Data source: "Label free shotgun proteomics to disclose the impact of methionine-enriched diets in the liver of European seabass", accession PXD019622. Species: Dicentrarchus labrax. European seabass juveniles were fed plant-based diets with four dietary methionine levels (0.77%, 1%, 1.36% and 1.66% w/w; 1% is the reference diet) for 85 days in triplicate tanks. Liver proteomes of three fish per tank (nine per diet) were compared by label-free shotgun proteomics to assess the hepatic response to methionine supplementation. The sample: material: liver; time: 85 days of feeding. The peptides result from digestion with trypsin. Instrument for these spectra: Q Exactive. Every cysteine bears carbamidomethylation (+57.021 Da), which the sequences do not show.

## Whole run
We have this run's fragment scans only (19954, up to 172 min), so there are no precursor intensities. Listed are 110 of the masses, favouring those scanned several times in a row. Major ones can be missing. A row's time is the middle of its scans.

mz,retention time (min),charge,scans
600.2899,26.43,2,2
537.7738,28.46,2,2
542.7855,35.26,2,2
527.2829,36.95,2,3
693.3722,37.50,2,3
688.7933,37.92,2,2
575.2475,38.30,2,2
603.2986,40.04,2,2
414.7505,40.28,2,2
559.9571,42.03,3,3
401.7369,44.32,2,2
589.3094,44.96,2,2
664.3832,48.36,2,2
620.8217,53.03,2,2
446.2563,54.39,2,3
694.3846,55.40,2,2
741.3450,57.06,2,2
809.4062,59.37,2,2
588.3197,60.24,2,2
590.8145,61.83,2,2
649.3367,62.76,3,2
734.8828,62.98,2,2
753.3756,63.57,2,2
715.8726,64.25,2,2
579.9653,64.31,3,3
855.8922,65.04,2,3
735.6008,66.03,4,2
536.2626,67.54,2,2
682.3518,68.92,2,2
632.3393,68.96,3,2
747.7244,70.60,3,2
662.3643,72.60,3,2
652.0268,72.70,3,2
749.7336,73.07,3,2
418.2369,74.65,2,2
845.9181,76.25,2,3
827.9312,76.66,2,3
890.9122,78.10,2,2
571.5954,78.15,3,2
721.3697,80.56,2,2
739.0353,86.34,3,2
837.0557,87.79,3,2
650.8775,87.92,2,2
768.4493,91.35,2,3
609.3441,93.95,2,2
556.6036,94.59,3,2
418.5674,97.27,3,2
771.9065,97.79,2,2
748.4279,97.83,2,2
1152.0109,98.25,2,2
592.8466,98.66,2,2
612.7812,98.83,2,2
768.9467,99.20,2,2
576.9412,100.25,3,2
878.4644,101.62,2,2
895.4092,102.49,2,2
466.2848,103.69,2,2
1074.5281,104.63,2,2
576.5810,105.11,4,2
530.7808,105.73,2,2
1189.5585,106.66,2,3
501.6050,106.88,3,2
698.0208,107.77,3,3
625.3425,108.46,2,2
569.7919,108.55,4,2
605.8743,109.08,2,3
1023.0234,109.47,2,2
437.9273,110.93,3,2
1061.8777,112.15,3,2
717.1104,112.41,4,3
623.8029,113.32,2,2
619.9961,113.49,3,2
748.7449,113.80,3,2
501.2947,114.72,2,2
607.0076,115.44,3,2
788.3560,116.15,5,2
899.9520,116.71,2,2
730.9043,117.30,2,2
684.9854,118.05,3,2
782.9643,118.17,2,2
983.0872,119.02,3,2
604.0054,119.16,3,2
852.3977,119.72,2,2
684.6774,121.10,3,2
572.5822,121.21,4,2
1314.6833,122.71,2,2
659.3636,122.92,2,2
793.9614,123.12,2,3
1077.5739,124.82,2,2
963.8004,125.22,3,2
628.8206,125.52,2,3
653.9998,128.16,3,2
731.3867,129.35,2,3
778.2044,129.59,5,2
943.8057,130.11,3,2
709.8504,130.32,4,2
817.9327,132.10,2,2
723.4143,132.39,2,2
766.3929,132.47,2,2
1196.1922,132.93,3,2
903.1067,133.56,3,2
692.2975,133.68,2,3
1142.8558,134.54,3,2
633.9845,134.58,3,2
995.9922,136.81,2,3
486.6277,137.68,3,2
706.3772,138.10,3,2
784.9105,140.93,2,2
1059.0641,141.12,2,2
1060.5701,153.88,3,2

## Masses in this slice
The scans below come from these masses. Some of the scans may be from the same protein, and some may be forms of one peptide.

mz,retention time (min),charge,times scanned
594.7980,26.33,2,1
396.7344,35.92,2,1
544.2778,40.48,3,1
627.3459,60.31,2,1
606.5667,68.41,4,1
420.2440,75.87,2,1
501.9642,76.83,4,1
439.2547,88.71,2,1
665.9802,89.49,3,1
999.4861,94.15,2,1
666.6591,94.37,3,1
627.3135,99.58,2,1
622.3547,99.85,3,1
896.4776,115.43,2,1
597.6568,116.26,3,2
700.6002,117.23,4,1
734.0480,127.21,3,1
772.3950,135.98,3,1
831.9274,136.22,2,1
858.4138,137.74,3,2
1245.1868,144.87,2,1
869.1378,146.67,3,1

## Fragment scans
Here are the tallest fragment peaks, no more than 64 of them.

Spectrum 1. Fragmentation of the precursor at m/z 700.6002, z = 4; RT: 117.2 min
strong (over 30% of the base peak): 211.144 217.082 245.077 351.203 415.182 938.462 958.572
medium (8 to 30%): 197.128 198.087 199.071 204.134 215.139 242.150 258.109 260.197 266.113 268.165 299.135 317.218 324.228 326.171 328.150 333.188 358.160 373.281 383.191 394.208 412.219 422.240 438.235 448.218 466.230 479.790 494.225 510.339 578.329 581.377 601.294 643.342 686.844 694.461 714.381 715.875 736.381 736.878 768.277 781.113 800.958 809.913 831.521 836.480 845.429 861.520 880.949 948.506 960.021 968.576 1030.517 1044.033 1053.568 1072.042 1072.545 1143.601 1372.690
Peptide candidates:
#1 DELGIEGPIDAAFVCEDHHIAHLIK 99%
From: Hemopexin (Wap65, A1YTM9)
Marked peaks:
b(2) 245.077
a(2) 217.082
b(4) 415.182
y(16)²⁺ 938.462
y(14)²⁺ 845.429
PID internal 326.171
y(13)²⁺ 809.913
y(5) 581.377
b(3) 358.160
GPI internal 268.165
GPID internal 383.191
y(11)²⁺ 686.844
y(15)²⁺ 880.949
y(12)²⁺ iso1 736.878
y(7) 831.521
y(19)²⁺ iso1 1072.545
y(12)²⁺ 736.381
y(11) 1372.690
y(2) 260.197
y(8) 968.576
DAA internal 258.109
y(3) 373.281
y(4) 510.339
y(19)²⁺ 1072.042
y(6) 694.461

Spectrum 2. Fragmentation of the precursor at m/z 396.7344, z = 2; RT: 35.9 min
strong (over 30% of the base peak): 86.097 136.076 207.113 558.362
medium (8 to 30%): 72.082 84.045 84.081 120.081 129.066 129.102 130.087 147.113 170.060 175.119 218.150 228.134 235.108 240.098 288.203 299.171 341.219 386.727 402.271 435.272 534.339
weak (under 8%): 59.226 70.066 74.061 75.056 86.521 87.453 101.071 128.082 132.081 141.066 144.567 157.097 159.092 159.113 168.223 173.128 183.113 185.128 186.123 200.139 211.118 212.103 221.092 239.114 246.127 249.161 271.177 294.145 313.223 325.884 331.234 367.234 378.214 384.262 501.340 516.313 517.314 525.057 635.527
Peptide candidates:
#1 AYGVALAK 99%
From: Transketolase (tktb, A0A8C4HB22)
Marked peaks:
Y immonium 136.076
a(2) 207.113
L/I immonium 86.097
y(6) 558.362
V immonium 72.082
GVA internal 228.134
y(1)-H2O 129.102
y(2) 218.150
b(2) 235.108
y(1) 147.113
y(4) 402.271
K-NH3 immonium 84.081
y(1)-NH3 130.087
GVAL internal 341.219
y(3) 331.234
y(3)-H2O 313.223
y(4)-H2O 384.262
y(2)-H2O 200.139
GV internal 157.097
AL internal 185.128
y(5) 501.340
YG internal 221.092

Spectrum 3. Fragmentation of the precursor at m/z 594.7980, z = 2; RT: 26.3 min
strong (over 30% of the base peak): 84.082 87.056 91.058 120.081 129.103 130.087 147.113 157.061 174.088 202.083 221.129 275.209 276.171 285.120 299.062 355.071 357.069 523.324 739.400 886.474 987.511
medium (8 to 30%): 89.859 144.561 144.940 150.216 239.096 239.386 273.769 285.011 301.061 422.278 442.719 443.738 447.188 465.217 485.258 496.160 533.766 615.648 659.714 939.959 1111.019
Peptide candidates:
#1 NSTFSETFKK 99%
From: Transketolase (tktb, A0A8C4HB22)
Marked peaks:
y(1)-H2O 129.103
b(2) 202.083
y(6) 739.400
F immonium 120.081
y(7) 886.474
K-NH3 immonium 84.082
b(3)-H2O 285.120
a(2) 174.088
y(4) 523.324
y(1) 147.113
y(2) 275.209
a(1) 87.056
y(8) 987.511
y(1)-NH3 130.087
FK internal 276.171
y(7)²⁺ 443.738
y(3) 422.278
y(8)-H2O²⁺ 485.258

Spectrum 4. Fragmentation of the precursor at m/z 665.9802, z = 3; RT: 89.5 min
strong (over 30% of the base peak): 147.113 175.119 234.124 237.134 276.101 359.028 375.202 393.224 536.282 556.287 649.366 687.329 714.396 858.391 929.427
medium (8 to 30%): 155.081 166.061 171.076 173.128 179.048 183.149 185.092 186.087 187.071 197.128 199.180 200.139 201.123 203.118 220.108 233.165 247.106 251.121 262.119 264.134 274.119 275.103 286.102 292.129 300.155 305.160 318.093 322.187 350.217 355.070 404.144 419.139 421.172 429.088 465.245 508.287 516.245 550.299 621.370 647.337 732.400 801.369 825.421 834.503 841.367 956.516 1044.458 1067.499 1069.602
Peptide candidates:
#1 VHLDAITSDN(deam)AGNMYAFR 99%
From: Hemopexin (Wap65, A1YTM9)
Marked peaks:
y(7) 858.391
b(6) 649.366
y(4) 556.287
b(5) 536.282
y(3) 393.224
y(5) 687.329
b(2) 237.134
y(1) 175.119
y(8) 929.427
y(6) 801.369
b(3) 350.217
y(2) 322.187
b(7)-H2O 732.400
a(6) 621.370
SDN(deam) internal 318.093
y(9) 1044.458
y(2)-NH3 305.160
y(7)-NH3 841.367
b(10) 1067.499
LDA internal 300.155
TSDN(deam) internal 419.139
b(4) 465.245
a(5) 508.287
DA internal 187.071

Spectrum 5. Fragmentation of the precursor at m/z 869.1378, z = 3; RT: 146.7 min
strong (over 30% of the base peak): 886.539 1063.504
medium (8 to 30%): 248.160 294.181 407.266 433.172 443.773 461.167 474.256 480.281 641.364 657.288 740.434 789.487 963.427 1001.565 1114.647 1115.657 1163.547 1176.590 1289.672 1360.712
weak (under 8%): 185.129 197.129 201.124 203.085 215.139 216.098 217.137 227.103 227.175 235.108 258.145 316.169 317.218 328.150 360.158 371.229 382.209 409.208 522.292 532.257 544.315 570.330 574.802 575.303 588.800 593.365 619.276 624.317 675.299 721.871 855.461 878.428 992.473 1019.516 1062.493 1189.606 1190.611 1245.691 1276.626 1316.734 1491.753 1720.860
Peptide candidates:
#1 KELAGSFENAILAM(ox)LDPPVIYAVK 90%
From: Annexin (anxa13, A0A8P4GHC2)
Marked peaks:
y(8) 886.539
y(9) 1001.565
y(4) 480.281
y(10) iso1 1115.657
PPVI internal 407.266
PPV internal 294.181
y(10) 1114.647
y(7) 789.487
PPVIYA internal 641.364
y(8)²⁺ 443.773
y(5) 593.365
AGS internal 216.098
PPVIY internal 570.330
y(3) 317.218
b(14) 1491.753
b(3) 371.229
b(2) 258.145
DPPV internal 409.208
PVIYA internal 544.315

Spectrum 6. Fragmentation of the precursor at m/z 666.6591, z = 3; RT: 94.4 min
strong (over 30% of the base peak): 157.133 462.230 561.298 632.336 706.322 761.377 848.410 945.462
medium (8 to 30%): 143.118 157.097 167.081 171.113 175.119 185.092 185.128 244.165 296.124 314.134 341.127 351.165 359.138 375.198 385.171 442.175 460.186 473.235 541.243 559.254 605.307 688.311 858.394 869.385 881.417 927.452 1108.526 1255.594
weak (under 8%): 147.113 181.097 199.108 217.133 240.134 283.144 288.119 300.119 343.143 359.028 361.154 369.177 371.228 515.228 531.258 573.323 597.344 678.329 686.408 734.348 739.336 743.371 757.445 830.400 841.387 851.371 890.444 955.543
Peptide candidates:
#1 AIPTCTVFYPSEAVSAER 99%
From: Transketolase (tktb, A0A8C4HB22)
Marked peaks:
y(9) 945.462
y(8) 848.410
y(6) 632.336
y(4) 462.230
a(2) 157.133
y(5) 561.298
y(7) 761.377
PTCTVF internal 706.322
y(9)²⁺ 473.235
y(1) 175.119
y(11) 1255.594
PTCTV internal 559.254
y(9)-H2O 927.452
PSE-H2O internal 296.124
y(10) 1108.526
PTCT internal 460.186
PS internal 185.092
PTC internal 359.138
PTC-H2O internal 341.127
AV internal 171.113
PSEA internal 385.171
PS-H2O internal 167.081
b(2) 185.128
AV-CO internal 143.118
PS-CO internal 157.097
y(3) 375.198
PSE internal 314.134
PT internal 199.108
b(7) 743.371
CTV-H2O internal 343.143
PT-H2O internal 181.097
y(8)-H2O 830.400
SEA internal 288.119
CTV internal 361.154
b(8) 890.444

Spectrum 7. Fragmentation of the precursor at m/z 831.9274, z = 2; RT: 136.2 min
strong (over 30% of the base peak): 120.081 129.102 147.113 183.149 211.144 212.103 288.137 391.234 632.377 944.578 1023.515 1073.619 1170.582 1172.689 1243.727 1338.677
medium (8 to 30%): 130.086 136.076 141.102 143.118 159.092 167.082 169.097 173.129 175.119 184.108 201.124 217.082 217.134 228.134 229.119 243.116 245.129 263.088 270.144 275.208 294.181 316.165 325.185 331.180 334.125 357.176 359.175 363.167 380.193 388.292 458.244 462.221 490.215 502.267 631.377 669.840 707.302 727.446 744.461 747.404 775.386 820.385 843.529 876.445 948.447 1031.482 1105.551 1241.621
Peptide candidates:
#1 IPNPAFFEDLQPFK 99%
From: Calnexin (canx, A0A8C4NQV1)
Marked peaks:
y(3) 391.234
y(11) 1338.677
F immonium 120.081
y(1)-H2O 129.102
b(2) 211.144
y(9) 1170.582
y(8) 1023.515
y(1) 147.113
a(2) 183.149
y(5) 632.377
b(3) 325.185
y(2) 294.181
y(11)²⁺ 669.840
PAFFED internal 707.302
y(10) 1241.621
b(9) 1031.482
y(7) 876.445
y(1)-NH3 130.086
PNPA internal 380.193
DLQ internal 357.176
y(6) 747.404
y(4)-NH3 502.267
PAF internal 316.165
y(13)²⁺ 775.386
Another precursor seems to contribute: GVMMAVETVINELKK, 2+, precursor 831.45. Ions: y(2) 275.208, b(3) 288.137, y(3) 388.292, b(5) 490.215, y(5) 631.377, y(6) 744.461, y(7) 843.529, y(8) 944.578, y(9) 1073.619, y(10) 1172.689, y(11) 1243.727

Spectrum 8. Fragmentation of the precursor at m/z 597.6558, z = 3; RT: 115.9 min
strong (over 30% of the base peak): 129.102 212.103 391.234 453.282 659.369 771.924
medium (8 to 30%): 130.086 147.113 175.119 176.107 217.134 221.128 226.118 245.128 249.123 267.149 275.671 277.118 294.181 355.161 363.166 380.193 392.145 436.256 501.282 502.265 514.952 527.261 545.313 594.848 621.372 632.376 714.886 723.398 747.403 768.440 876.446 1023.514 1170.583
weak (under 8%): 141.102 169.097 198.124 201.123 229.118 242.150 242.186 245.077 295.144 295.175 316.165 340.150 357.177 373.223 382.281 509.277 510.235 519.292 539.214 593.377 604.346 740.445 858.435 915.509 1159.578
Relative to scan 7, the neutral mass is about 128.11 Da heavier. Recurring here: that scan's y(1), y(2), y(3), y(5), y(6), y(7), y(8) and y(9). Shifted by that mass: that scan's b(3) to 453.282 (b(4) here), b(9) to 1159.578 (b(10) here).
Peptide candidates:
#1 KIPNPAFFEDLQPFK 99%
From: Calnexin (canx, A0A8C4NQV1)
Marked peaks:
b(4) 453.282
y(3) 391.234
PN internal 212.103
y(1)-H2O 129.102
y(7) 876.446
y(6) 747.403
y(8) 1023.514
b(6) 621.372
PNPA internal 380.193
y(9) 1170.583
b(4)-NH3 436.256
y(1) 147.113
y(4)-NH3 502.265
PF-CO internal 217.134
b(7) 768.440
QP internal 226.118
y(2) 294.181
y(5) 632.376
FE-CO internal 249.123
FF-CO internal 267.149
PF internal 245.128
FED internal 392.145
PNPAF internal 527.261
b(5)²⁺ 275.671
y(4)-H2O 501.282
y(1)-NH3 130.086
FE internal 277.118
PAF internal 316.165
DL-CO internal 201.123
y(7)-H2O 858.435
PA internal 169.097
b(6)-NH3 604.346
a(6) 593.377
a(7) 740.445
FF internal 295.144
QP-CO internal 198.124
FFED internal 539.214
b(10) 1159.578
DLQ internal 357.177
b(2) 242.186
y(4) 519.292
b(8) 915.509
DL internal 229.118
ED internal 245.077
y(3)-H2O 373.223
LQ internal 242.150
PA-CO internal 141.102

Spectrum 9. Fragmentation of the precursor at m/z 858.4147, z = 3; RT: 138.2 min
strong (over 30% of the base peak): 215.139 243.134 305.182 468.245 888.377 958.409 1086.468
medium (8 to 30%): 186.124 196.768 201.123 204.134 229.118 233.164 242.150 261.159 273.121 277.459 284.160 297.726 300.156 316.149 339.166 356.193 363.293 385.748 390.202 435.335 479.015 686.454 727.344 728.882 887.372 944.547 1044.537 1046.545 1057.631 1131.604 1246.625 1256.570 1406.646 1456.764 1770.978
Peptide candidates:
#1 LEFVDVATGSLGQGLGAACGMAYTGK 90%
From: Transketolase (tktb, A0A8C4HB22)
Marked peaks:
y(11) 1086.468
b(2) 243.134
a(2) 215.139
y(3) 305.182
y(4) 468.245
y(9) 958.409
b(3) 390.202
SL internal 201.123
y(2) 204.134
LGA internal 242.150
y(13) 1256.570
y(7) 727.344
y(8) 887.372
LGQG internal 356.193
y(2)-H2O 186.124

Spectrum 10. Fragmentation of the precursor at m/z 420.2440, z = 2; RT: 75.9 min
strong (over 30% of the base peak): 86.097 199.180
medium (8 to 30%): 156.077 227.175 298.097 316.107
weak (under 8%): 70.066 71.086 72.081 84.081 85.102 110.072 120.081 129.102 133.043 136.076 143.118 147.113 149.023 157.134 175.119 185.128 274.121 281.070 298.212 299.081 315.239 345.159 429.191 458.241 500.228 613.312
Peptide candidates:
#1 LLLAICH 99%
From: Annexin (anxa13, A0A8P4GHC2)
Marked peaks:
L/I immonium 86.097
a(2) 199.180
y(1) 156.077
y(2) 316.107
b(2) 227.175
y(2)-H2O 298.097
y(4) 500.228
y(3) 429.191
y(5) 613.312
H immonium 110.072
LLA internal 298.212
LA internal 185.128
C(cam) immonium 133.043
LA-CO internal 157.134
AIC internal 345.159
IC internal 274.121
LAIC internal 458.241

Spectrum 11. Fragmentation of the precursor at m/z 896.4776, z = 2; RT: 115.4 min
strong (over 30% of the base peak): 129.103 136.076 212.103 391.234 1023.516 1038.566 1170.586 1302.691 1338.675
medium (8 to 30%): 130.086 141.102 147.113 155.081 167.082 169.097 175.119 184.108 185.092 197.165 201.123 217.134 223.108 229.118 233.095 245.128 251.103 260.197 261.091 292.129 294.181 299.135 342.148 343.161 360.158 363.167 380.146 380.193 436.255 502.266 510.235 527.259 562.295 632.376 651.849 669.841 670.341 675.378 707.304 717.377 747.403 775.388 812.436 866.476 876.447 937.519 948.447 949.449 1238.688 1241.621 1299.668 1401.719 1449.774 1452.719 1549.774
Peptide candidates:
#1 KIPNPAFFEDLQPFK isolated at M+1 99%
From: Calnexin (canx, A0A8C4NQV1)
Marked peaks:
y(1)-H2O 129.103
y(3) 391.234
y(11) 1338.675
y(8) 1023.516
y(9) 1170.586
y(1) 147.113
y(13) 1549.774
y(5) 632.376
y(7) 876.447
y(10) 1241.621
PNPA internal 380.193
y(1)-NH3 130.086
y(13)²⁺ 775.388
y(4)-NH3 502.266
y(6) 747.403
y(11)²⁺ iso1 670.341
y(11)²⁺ 669.841
y(2) 294.181
y(12) 1452.719
PAFFED internal 707.304
b(4)-NH3 436.255
PNPAF internal 527.259

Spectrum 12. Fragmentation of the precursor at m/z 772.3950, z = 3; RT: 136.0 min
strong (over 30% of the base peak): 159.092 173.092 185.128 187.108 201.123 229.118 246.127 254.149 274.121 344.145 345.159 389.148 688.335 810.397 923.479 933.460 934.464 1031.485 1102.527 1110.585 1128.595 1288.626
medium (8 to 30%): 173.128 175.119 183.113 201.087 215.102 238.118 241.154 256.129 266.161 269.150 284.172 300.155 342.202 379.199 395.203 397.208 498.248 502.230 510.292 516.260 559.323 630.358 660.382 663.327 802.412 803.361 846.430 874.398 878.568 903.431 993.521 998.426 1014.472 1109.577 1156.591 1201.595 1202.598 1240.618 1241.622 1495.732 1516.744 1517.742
Peptide candidates:
#1 ALCLDLLDLSVAQNTFEQHK 99%
From: Utrophin (utrn, A0A8C4ESG3)
Marked peaks:
y(9) 1102.527
CLD internal 389.148
y(5) 688.335
b(3) 345.159
y(11) 1288.626
b(2) 185.128
y(8) 1031.485
y(7) 903.431
LDL internal 342.202
y(6)²⁺ 395.203
y(2) 284.172
y(8)-NH3 1014.472
y(13) iso1 1517.742
y(10) iso1 1202.598
LCLD internal 502.230
y(10) 1201.595
y(2)-H2O 266.161
y(13) 1516.744
Another precursor seems to contribute: VDEFPLCGHMVSDEYEQLSSEALEAAR, 4+, precursor 771.35. Ions: y(1) 175.119, b(2) 215.102, b(3) 344.145, y(5) 559.323, y(6) 630.358, y(8) 846.430, y(9) 933.460

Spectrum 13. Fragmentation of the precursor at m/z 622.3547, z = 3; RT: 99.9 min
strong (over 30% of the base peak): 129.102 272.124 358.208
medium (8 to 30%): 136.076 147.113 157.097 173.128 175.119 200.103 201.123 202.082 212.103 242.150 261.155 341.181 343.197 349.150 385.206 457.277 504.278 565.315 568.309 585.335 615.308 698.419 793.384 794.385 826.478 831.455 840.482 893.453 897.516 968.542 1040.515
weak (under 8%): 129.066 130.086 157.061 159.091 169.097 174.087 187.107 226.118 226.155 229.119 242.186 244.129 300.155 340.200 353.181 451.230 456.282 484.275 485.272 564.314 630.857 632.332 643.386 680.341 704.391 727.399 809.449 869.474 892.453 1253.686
Peptide candidates:
#1 VGDVLKDLQAQIQVPNK 99%
From: Transketolase (tktb, A0A8C4HB22)
Marked peaks:
y(3) 358.208
a(2) 129.102
b(3) 272.124
y(6) 698.419
y(4) 457.277
PN internal 212.103
y(5) 585.335
b(2) 157.097
b(8) 840.482
LQ internal 242.150
y(8) 897.516
y(2) 261.155
QA internal 200.103
y(1) 147.113
y(7) 826.478
y(3)-NH3 341.181
y(5)-NH3 568.309
DL-CO internal 201.123
GDVL internal 385.206
b(9) 968.542
b(7) 727.399
y(7)-NH3 809.449
y(3)-H2O 340.200
LK internal 242.186
a(3) 244.129
y(11) 1253.686
b(4)-H2O 353.181
y(1)-NH3 130.086
b(5) 484.275
KDLQ internal 485.272
a(5) 456.282
DL internal 229.119

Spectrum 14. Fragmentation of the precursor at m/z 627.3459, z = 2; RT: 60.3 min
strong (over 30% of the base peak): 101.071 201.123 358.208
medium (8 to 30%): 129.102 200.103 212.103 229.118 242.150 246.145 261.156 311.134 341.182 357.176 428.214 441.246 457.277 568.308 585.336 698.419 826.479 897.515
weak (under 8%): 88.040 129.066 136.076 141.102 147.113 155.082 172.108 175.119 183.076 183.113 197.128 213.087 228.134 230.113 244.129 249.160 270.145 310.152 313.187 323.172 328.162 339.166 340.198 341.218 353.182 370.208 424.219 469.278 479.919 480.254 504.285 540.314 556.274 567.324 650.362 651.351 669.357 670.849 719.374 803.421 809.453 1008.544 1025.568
Relative to scan 13, the neutral mass is about 611.37 Da lighter. Shared peaks include that scan's y(1), y(2), y(3), y(4), y(5), y(6), y(7) and y(8). Shifted by that mass: scan 13's b(8) to 229.118 (b(2) here), b(9) to 357.176 (b(3) here).
Peptide candidates:
#1 DLQAQIQVPNK 99%
From: Transketolase (tktb, A0A8C4HB22)
Marked peaks:
y(3) 358.208
a(2) 201.123
Q immonium 101.071
b(2) 229.118
b(3) 357.176
y(4) 457.277
y(8) 897.515
PN internal 212.103
QA internal 200.103
y(6) 698.419
y(2) 261.156
b(4) 428.214
y(3)-NH3 341.182
y(5) 585.336
y(1)-H2O 129.102
LQ internal 242.150
y(7) 826.479
y(5)-NH3 568.308
LQAQ internal 441.246
y(3)-H2O 340.198
y(1) 147.113
QAQ internal 328.162
QIQ internal 370.208
y(7)-NH3 809.453
LQA internal 313.187
QV internal 228.134
b(3)-H2O 339.166
b(6) 669.357
b(5) 556.274
y(2)-NH3 244.129
IQV internal 341.218
VP internal 197.128
b(6)-H2O 651.351
QA-CO internal 172.108
y(9) 1025.568
y(9)-NH3 1008.544
QIQV internal 469.278
a(1) 88.040

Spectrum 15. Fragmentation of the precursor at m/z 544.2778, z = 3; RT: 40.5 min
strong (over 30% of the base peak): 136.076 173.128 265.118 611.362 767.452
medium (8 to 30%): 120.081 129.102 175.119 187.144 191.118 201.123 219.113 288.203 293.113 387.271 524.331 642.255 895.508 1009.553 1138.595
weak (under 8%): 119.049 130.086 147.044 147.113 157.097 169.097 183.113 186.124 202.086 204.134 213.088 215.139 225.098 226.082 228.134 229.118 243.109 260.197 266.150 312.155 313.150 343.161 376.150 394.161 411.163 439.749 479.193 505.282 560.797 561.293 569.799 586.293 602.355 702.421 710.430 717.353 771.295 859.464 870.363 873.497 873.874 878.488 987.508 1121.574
Peptide candidates:
#1 YETVENQGVSHVLR 99%
From: Ubiquinol-cytochrome c reductase core protein 2a (LOC127356605, A0A8C4GW69)
Marked peaks:
Y immonium 136.076
a(2) 265.118
TV-CO internal 173.128
y(5) 611.362
y(7) 767.452
b(2) 293.113
TV internal 201.123
y(1) 175.119
GV-CO internal 129.102
y(8) 895.508
y(10) 1138.595
y(9) 1009.553
y(2) 288.203
y(4) 524.331
y(3) 387.271
y(6) 710.430
VE internal 229.118
y(10)-NH3²⁺ 561.293
y(10)-H2O²⁺ 560.797
y(8)-NH3²⁺ 439.749
b(3)-H2O 376.150
NQ internal 243.109
GV internal 157.097
b(3) 394.161
TV-H2O internal 183.113
y(8)-NH3 878.488
SH internal 225.098
VEN internal 343.161
y(10)-NH3 1121.574
y(9)²⁺ 505.282
y(10)²⁺ 569.799

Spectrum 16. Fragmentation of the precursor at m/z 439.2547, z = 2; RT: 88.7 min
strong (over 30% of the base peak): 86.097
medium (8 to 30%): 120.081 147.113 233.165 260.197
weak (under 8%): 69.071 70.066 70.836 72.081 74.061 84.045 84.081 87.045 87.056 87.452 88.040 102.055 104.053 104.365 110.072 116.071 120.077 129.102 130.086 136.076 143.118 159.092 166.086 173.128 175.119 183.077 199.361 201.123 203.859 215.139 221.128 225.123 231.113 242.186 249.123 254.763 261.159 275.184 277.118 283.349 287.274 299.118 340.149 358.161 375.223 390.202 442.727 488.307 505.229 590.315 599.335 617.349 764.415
Peptide candidates:
#1 IFELDIK 80%
#2 LFEVELK 20%
Another sequence also explains some of the peaks.
From: RAB7A interacting MON1-CCZ1 complex subunit 1 (A0A8P4GFV1), if the peptide is right
Marked peaks, taking the likeliest candidate:
L/I immonium 86.097
F immonium 120.081
a(2) 233.165
y(2) 260.197
y(1) 147.113
y(1)-H2O 129.102
y(5) 617.349
FELD internal 505.229
K-NH3 immonium 84.081
y(6) 764.415
y(1)-NH3 130.086
FE internal 277.118
b(2) 261.159
y(4) 488.307
ELD internal 358.161
ELD-H2O internal 340.149
y(3) 375.223
FE-CO internal 249.123
E immonium 102.055
D immonium 88.040
E-H2O immonium 84.045
b(3) 390.202
y(2)-H2O 242.186
y(5)-H2O 599.335

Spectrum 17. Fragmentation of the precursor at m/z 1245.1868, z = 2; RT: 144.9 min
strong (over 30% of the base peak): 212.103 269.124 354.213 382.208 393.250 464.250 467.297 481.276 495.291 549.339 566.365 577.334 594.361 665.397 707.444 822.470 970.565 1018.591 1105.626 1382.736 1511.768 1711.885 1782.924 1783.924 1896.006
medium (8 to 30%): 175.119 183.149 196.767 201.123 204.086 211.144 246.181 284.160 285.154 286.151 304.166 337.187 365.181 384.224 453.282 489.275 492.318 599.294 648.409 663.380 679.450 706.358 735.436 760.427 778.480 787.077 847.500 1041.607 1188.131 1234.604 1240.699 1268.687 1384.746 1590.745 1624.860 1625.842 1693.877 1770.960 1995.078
Peptide candidates:
#1 LPNGLVIASLENYSPVSSVGVFVK 99%
From: Ubiquinol-cytochrome c reductase core protein 2a (LOC127356605, A0A8C4GW69)
Marked peaks:
b(4) 382.208
y(5) 549.339
y(10) 1018.591
PNGLV internal 481.276
b(6) 594.361
y(16) 1711.885
y(17) iso1 1783.924
a(5) 467.297
y(17) 1782.924
y(11) 1105.626
y(18) 1896.006
a(6) 566.365
y(13) 1382.736
y(3) 393.250
PNG internal 269.124
b(5) 495.291
a(4) 354.213
y(14) 1511.768
y(8) 822.470
b(7) 707.444
b(6)-NH3 577.334
PN internal 212.103
y(7) 735.436
y(12) 1268.687
b(8) 778.480
y(19) 1995.078
b(4)-NH3 365.181
b(13) 1384.746
y(15) 1624.860
y(6) 648.409
b(9)-H2O 847.500
y(2) 246.181
NGLV internal 384.224
a(2) 183.149
y(16)-H2O 1693.877
NGL internal 285.154
y(4) 492.318
GVF internal 304.166
a(7) 679.450
SPV internal 284.160
b(2) 211.144
SL internal 201.123

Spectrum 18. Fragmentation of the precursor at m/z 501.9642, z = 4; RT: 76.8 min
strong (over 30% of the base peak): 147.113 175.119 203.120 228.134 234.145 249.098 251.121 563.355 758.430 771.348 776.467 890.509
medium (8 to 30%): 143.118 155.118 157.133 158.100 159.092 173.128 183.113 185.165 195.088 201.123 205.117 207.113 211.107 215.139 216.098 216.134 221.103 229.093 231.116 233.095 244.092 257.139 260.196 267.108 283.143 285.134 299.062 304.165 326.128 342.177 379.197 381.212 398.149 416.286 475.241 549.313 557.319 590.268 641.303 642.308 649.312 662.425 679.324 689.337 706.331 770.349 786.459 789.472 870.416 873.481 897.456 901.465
Peptide candidates:
#1 FMEHFYCFHGHMFSK 90%
From: Hemopexin (Wap65, A1YTM9)
Marked peaks:
y(1) 147.113
y(2) 234.145
a(2) 251.121
y(6) 706.331
y(2)-H2O 216.134
y(3) 381.212
y(5) 649.312

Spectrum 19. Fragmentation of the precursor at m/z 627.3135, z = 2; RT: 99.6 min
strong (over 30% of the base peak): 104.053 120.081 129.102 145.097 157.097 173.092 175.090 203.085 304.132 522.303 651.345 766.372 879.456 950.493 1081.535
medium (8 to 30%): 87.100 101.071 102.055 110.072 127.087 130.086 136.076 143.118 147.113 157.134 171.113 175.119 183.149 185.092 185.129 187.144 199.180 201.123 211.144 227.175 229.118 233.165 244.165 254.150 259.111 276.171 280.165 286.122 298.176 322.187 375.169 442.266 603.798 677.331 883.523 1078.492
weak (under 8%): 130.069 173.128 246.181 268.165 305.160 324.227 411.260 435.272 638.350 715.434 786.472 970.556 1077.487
Peptide candidates:
#1 TAMALDESLFR 99%
From: Poly(A) binding protein, nuclear 1 (A0A8P4KMJ0)
Marked peaks:
y(6) 766.372
y(8) 950.493
b(2) 173.092
a(2) 145.097
M immonium 104.053
y(7) 879.456
y(5) 651.345
b(3) 304.132
y(9) 1081.535
y(4) 522.303
AM-CO internal 175.090
AM internal 203.085
F immonium 120.081
y(1) 175.119
b(4) 375.169
AL-CO internal 157.134
SL internal 201.123
y(2) 322.187
b(3)-H2O 286.122
AL internal 185.129
E immonium 102.055
LD internal 229.118
y(3) 435.272
y(2)-NH3 305.160
SL-CO internal 173.128

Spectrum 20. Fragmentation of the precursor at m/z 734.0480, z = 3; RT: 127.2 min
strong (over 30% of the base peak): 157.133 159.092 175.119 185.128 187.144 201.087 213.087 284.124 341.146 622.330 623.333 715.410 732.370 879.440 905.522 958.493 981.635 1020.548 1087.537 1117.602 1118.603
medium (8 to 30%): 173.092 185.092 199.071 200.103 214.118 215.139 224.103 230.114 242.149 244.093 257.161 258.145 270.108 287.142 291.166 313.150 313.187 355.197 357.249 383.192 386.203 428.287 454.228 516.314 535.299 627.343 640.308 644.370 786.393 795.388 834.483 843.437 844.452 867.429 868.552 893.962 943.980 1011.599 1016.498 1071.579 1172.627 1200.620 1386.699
Peptide candidates:
#1 ESAALQEWLTINEAQLQQK 90%
From: Utrophin (utrn, A0A8C4ESG3)
Marked peaks:
y(8) 958.493
W immonium 159.092
b(4)-H2O 341.146
y(6) 715.410
y(3)-NH3 386.203
y(7) 844.452
ALQ internal 313.187
b(3)-H2O 270.108
b(5)-H2O 454.228
y(2)-H2O 257.161
SAA internal 230.114
y(2)-NH3 258.145
y(10) 1172.627
y(5) 644.370
y(4) 516.314
y(9) 1071.579
b(2)-H2O 199.071
y(5)-NH3 627.343

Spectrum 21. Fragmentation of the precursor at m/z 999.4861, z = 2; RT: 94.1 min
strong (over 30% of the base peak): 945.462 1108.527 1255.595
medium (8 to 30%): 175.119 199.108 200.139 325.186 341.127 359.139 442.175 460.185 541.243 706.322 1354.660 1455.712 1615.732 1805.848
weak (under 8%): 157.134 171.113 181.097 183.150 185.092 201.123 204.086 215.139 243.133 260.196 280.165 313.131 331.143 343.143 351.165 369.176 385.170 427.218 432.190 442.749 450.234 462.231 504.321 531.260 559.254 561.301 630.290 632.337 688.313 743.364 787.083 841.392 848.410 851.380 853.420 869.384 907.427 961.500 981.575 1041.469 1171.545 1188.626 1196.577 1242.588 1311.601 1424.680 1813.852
The same neutral mass as scan 6, at another charge and at about the same time. Shared peaks include scan 6's y(1), y(4), y(5), y(6), y(8), y(9), y(10) and y(11).
Peptide candidates:
#1 AIPTCTVFYPSEAVSAER 99%
From: Transketolase (tktb, A0A8C4HB22)
Marked peaks:
y(9) 945.462
y(11) 1255.595
y(10) 1108.527
y(12) 1354.660
PTCT internal 460.185
y(13) 1455.712
PTC internal 359.139
PTC-H2O internal 341.127
PT internal 199.108
y(1) 175.119
PTCTVF internal 706.322
y(14) 1615.732
b(17)-H2O 1805.848
PTCTV internal 559.254
y(4) 462.231
a(2) 157.134
y(6) 632.337
AV internal 171.113
PS internal 185.092
y(16) 1813.852
y(16)²⁺ 907.427
TV internal 201.123
PT-H2O internal 181.097
y(8) 848.410
y(5) 561.301
PSEA internal 385.170

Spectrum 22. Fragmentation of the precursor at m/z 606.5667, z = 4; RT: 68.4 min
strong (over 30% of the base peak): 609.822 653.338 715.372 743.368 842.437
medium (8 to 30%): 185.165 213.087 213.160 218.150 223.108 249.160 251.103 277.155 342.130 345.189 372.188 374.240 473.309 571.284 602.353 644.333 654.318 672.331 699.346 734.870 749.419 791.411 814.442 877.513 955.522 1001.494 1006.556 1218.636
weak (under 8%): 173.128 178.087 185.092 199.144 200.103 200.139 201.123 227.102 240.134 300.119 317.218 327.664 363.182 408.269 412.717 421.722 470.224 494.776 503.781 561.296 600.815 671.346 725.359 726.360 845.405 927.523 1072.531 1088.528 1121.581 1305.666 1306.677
Peptide candidates:
#1 TSRPETAVLYSPDEKFEVGVAK 99%
From: Transketolase (tktb, A0A8C4HB22)
Marked peaks:
b(7) 743.368
b(8) 842.437
y(11)²⁺ 609.822
a(7) 715.372
y(12)²⁺ 653.338
a(8) 814.442
y(2) 218.150
b(6) 672.331
y(7) 749.419
LY-CO internal 249.160
b(9) 955.522
y(11) 1218.636
b(6)-H2O 654.318
y(13)²⁺ 734.870
PD internal 213.087
YS-CO internal 223.108
b(5) 571.284
y(5) 473.309
y(4) 374.240
y(9) 1006.556
y(8) 877.513
PDE internal 342.130
VL-CO internal 185.165
LY internal 277.155
YS internal 251.103
y(14)²⁺ 791.411
VL internal 213.160
b(7)²⁺ 372.188
b(3) 345.189
y(12)-H2O²⁺ 644.333
y(6) 602.353
y(10) 1121.581
PDEK internal 470.224
y(12) iso1 1306.677
y(10)²⁺ 561.296
SP internal 185.092
y(12) 1305.666
y(9)²⁺ 503.781
y(11)-H2O²⁺ 600.815
SPD internal 300.119
y(2)-H2O 200.139
b(7)-H2O²⁺ 363.182
b(8)²⁺ 421.722
y(2)-NH3 201.123
b(6)-H2O²⁺ 327.664
a(9) 927.523
y(13)-NH3²⁺ 726.360
b(7)-H2O 725.359
PE internal 227.102
y(9)-H2O²⁺ 494.776
y(3) 317.218
b(8)-H2O²⁺ 412.717

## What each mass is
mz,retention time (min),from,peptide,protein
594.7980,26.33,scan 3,NSTFSETFKK,tktb
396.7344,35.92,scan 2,AYGVALAK,tktb
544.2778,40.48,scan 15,YETVENQGVSHVLR,Ubiquinol-cytochrome c reductase core protein 2a (A0A8C4GW69)
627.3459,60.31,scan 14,DLQAQIQVPNK,tktb
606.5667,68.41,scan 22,TSRPETAVLYSPDEKFEVGVAK,tktb
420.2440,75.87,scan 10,LLLAICH,anxa13
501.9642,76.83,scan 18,FMEHFYCFHGHMFSK,Wap65
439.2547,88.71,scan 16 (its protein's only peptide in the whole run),IFELDIK (uncertain),"RAB7A interacting MON1-CCZ1 complex subunit 1 (A0A8P4GFV1), if the peptide is right (rests on one peptide)"
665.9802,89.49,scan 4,VHLDAITSDN(deam)AGNMYAFR,Wap65
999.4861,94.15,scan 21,AIPTCTVFYPSEAVSAER,tktb
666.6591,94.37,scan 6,AIPTCTVFYPSEAVSAER,tktb
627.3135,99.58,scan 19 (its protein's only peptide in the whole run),TAMALDESLFR,"Poly(A) binding protein, nuclear 1 (A0A8P4KMJ0) (rests on one peptide)"
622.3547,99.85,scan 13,VGDVLKDLQAQIQVPNK,tktb
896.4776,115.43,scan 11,KIPNPAFFEDLQPFK isolated at M+1,canx
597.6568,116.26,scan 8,KIPNPAFFEDLQPFK,canx
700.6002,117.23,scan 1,DELGIEGPIDAAFVCEDHHIAHLIK,Wap65
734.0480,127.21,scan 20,ESAALQEWLTINEAQLQQK,utrn
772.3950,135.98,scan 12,ALCLDLLDLSVAQNTFEQHK,utrn
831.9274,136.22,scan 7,IPNPAFFEDLQPFK,canx
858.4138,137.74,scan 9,LEFVDVATGSLGQGLGAACGMAYTGK,tktb
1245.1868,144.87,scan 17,LPNGLVIASLENYSPVSSVGVFVK,Ubiquinol-cytochrome c reductase core protein 2a (A0A8C4GW69)
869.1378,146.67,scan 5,KELAGSFENAILAM(ox)LDPPVIYAVK,anxa13

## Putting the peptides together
- Scans 1, 4 and 18: 3 peptides of Hemopexin (Wap65, A1YTM9). These scans cover residues 186-200, 241-258 and 327-351 of its 427 residues.
- Scans 2, 3, 6, 9, 13, 14, 21 and 22: 7 peptides of Transketolase (tktb, A0A8C4HB22). These scans cover residues 115-140, 270-286, 324-331, 348-357, 443-460 and 476-497 of its 629 residues.
- Scans 5 and 10: 2 peptides of Annexin (anxa13, A0A8P4GHC2). These scans cover residues 122-145 and 362-368 of its 368 residues.
- Scans 7, 8 and 11: 2 peptides of Calnexin (canx, A0A8C4NQV1). These scans cover residues 422-436 of its 662 residues.
- Scans 12 and 20: 2 peptides of Utrophin (utrn, A0A8C4ESG3). These scans cover residues 1533-1551 and 3002-3021 of its 3546 residues.
- Scans 15 and 17: 2 peptides of Ubiquinol-cytochrome c reductase core protein 2a (LOC127356605, A0A8C4GW69). These scans cover residues 49-72 and 77-90 of its 473 residues.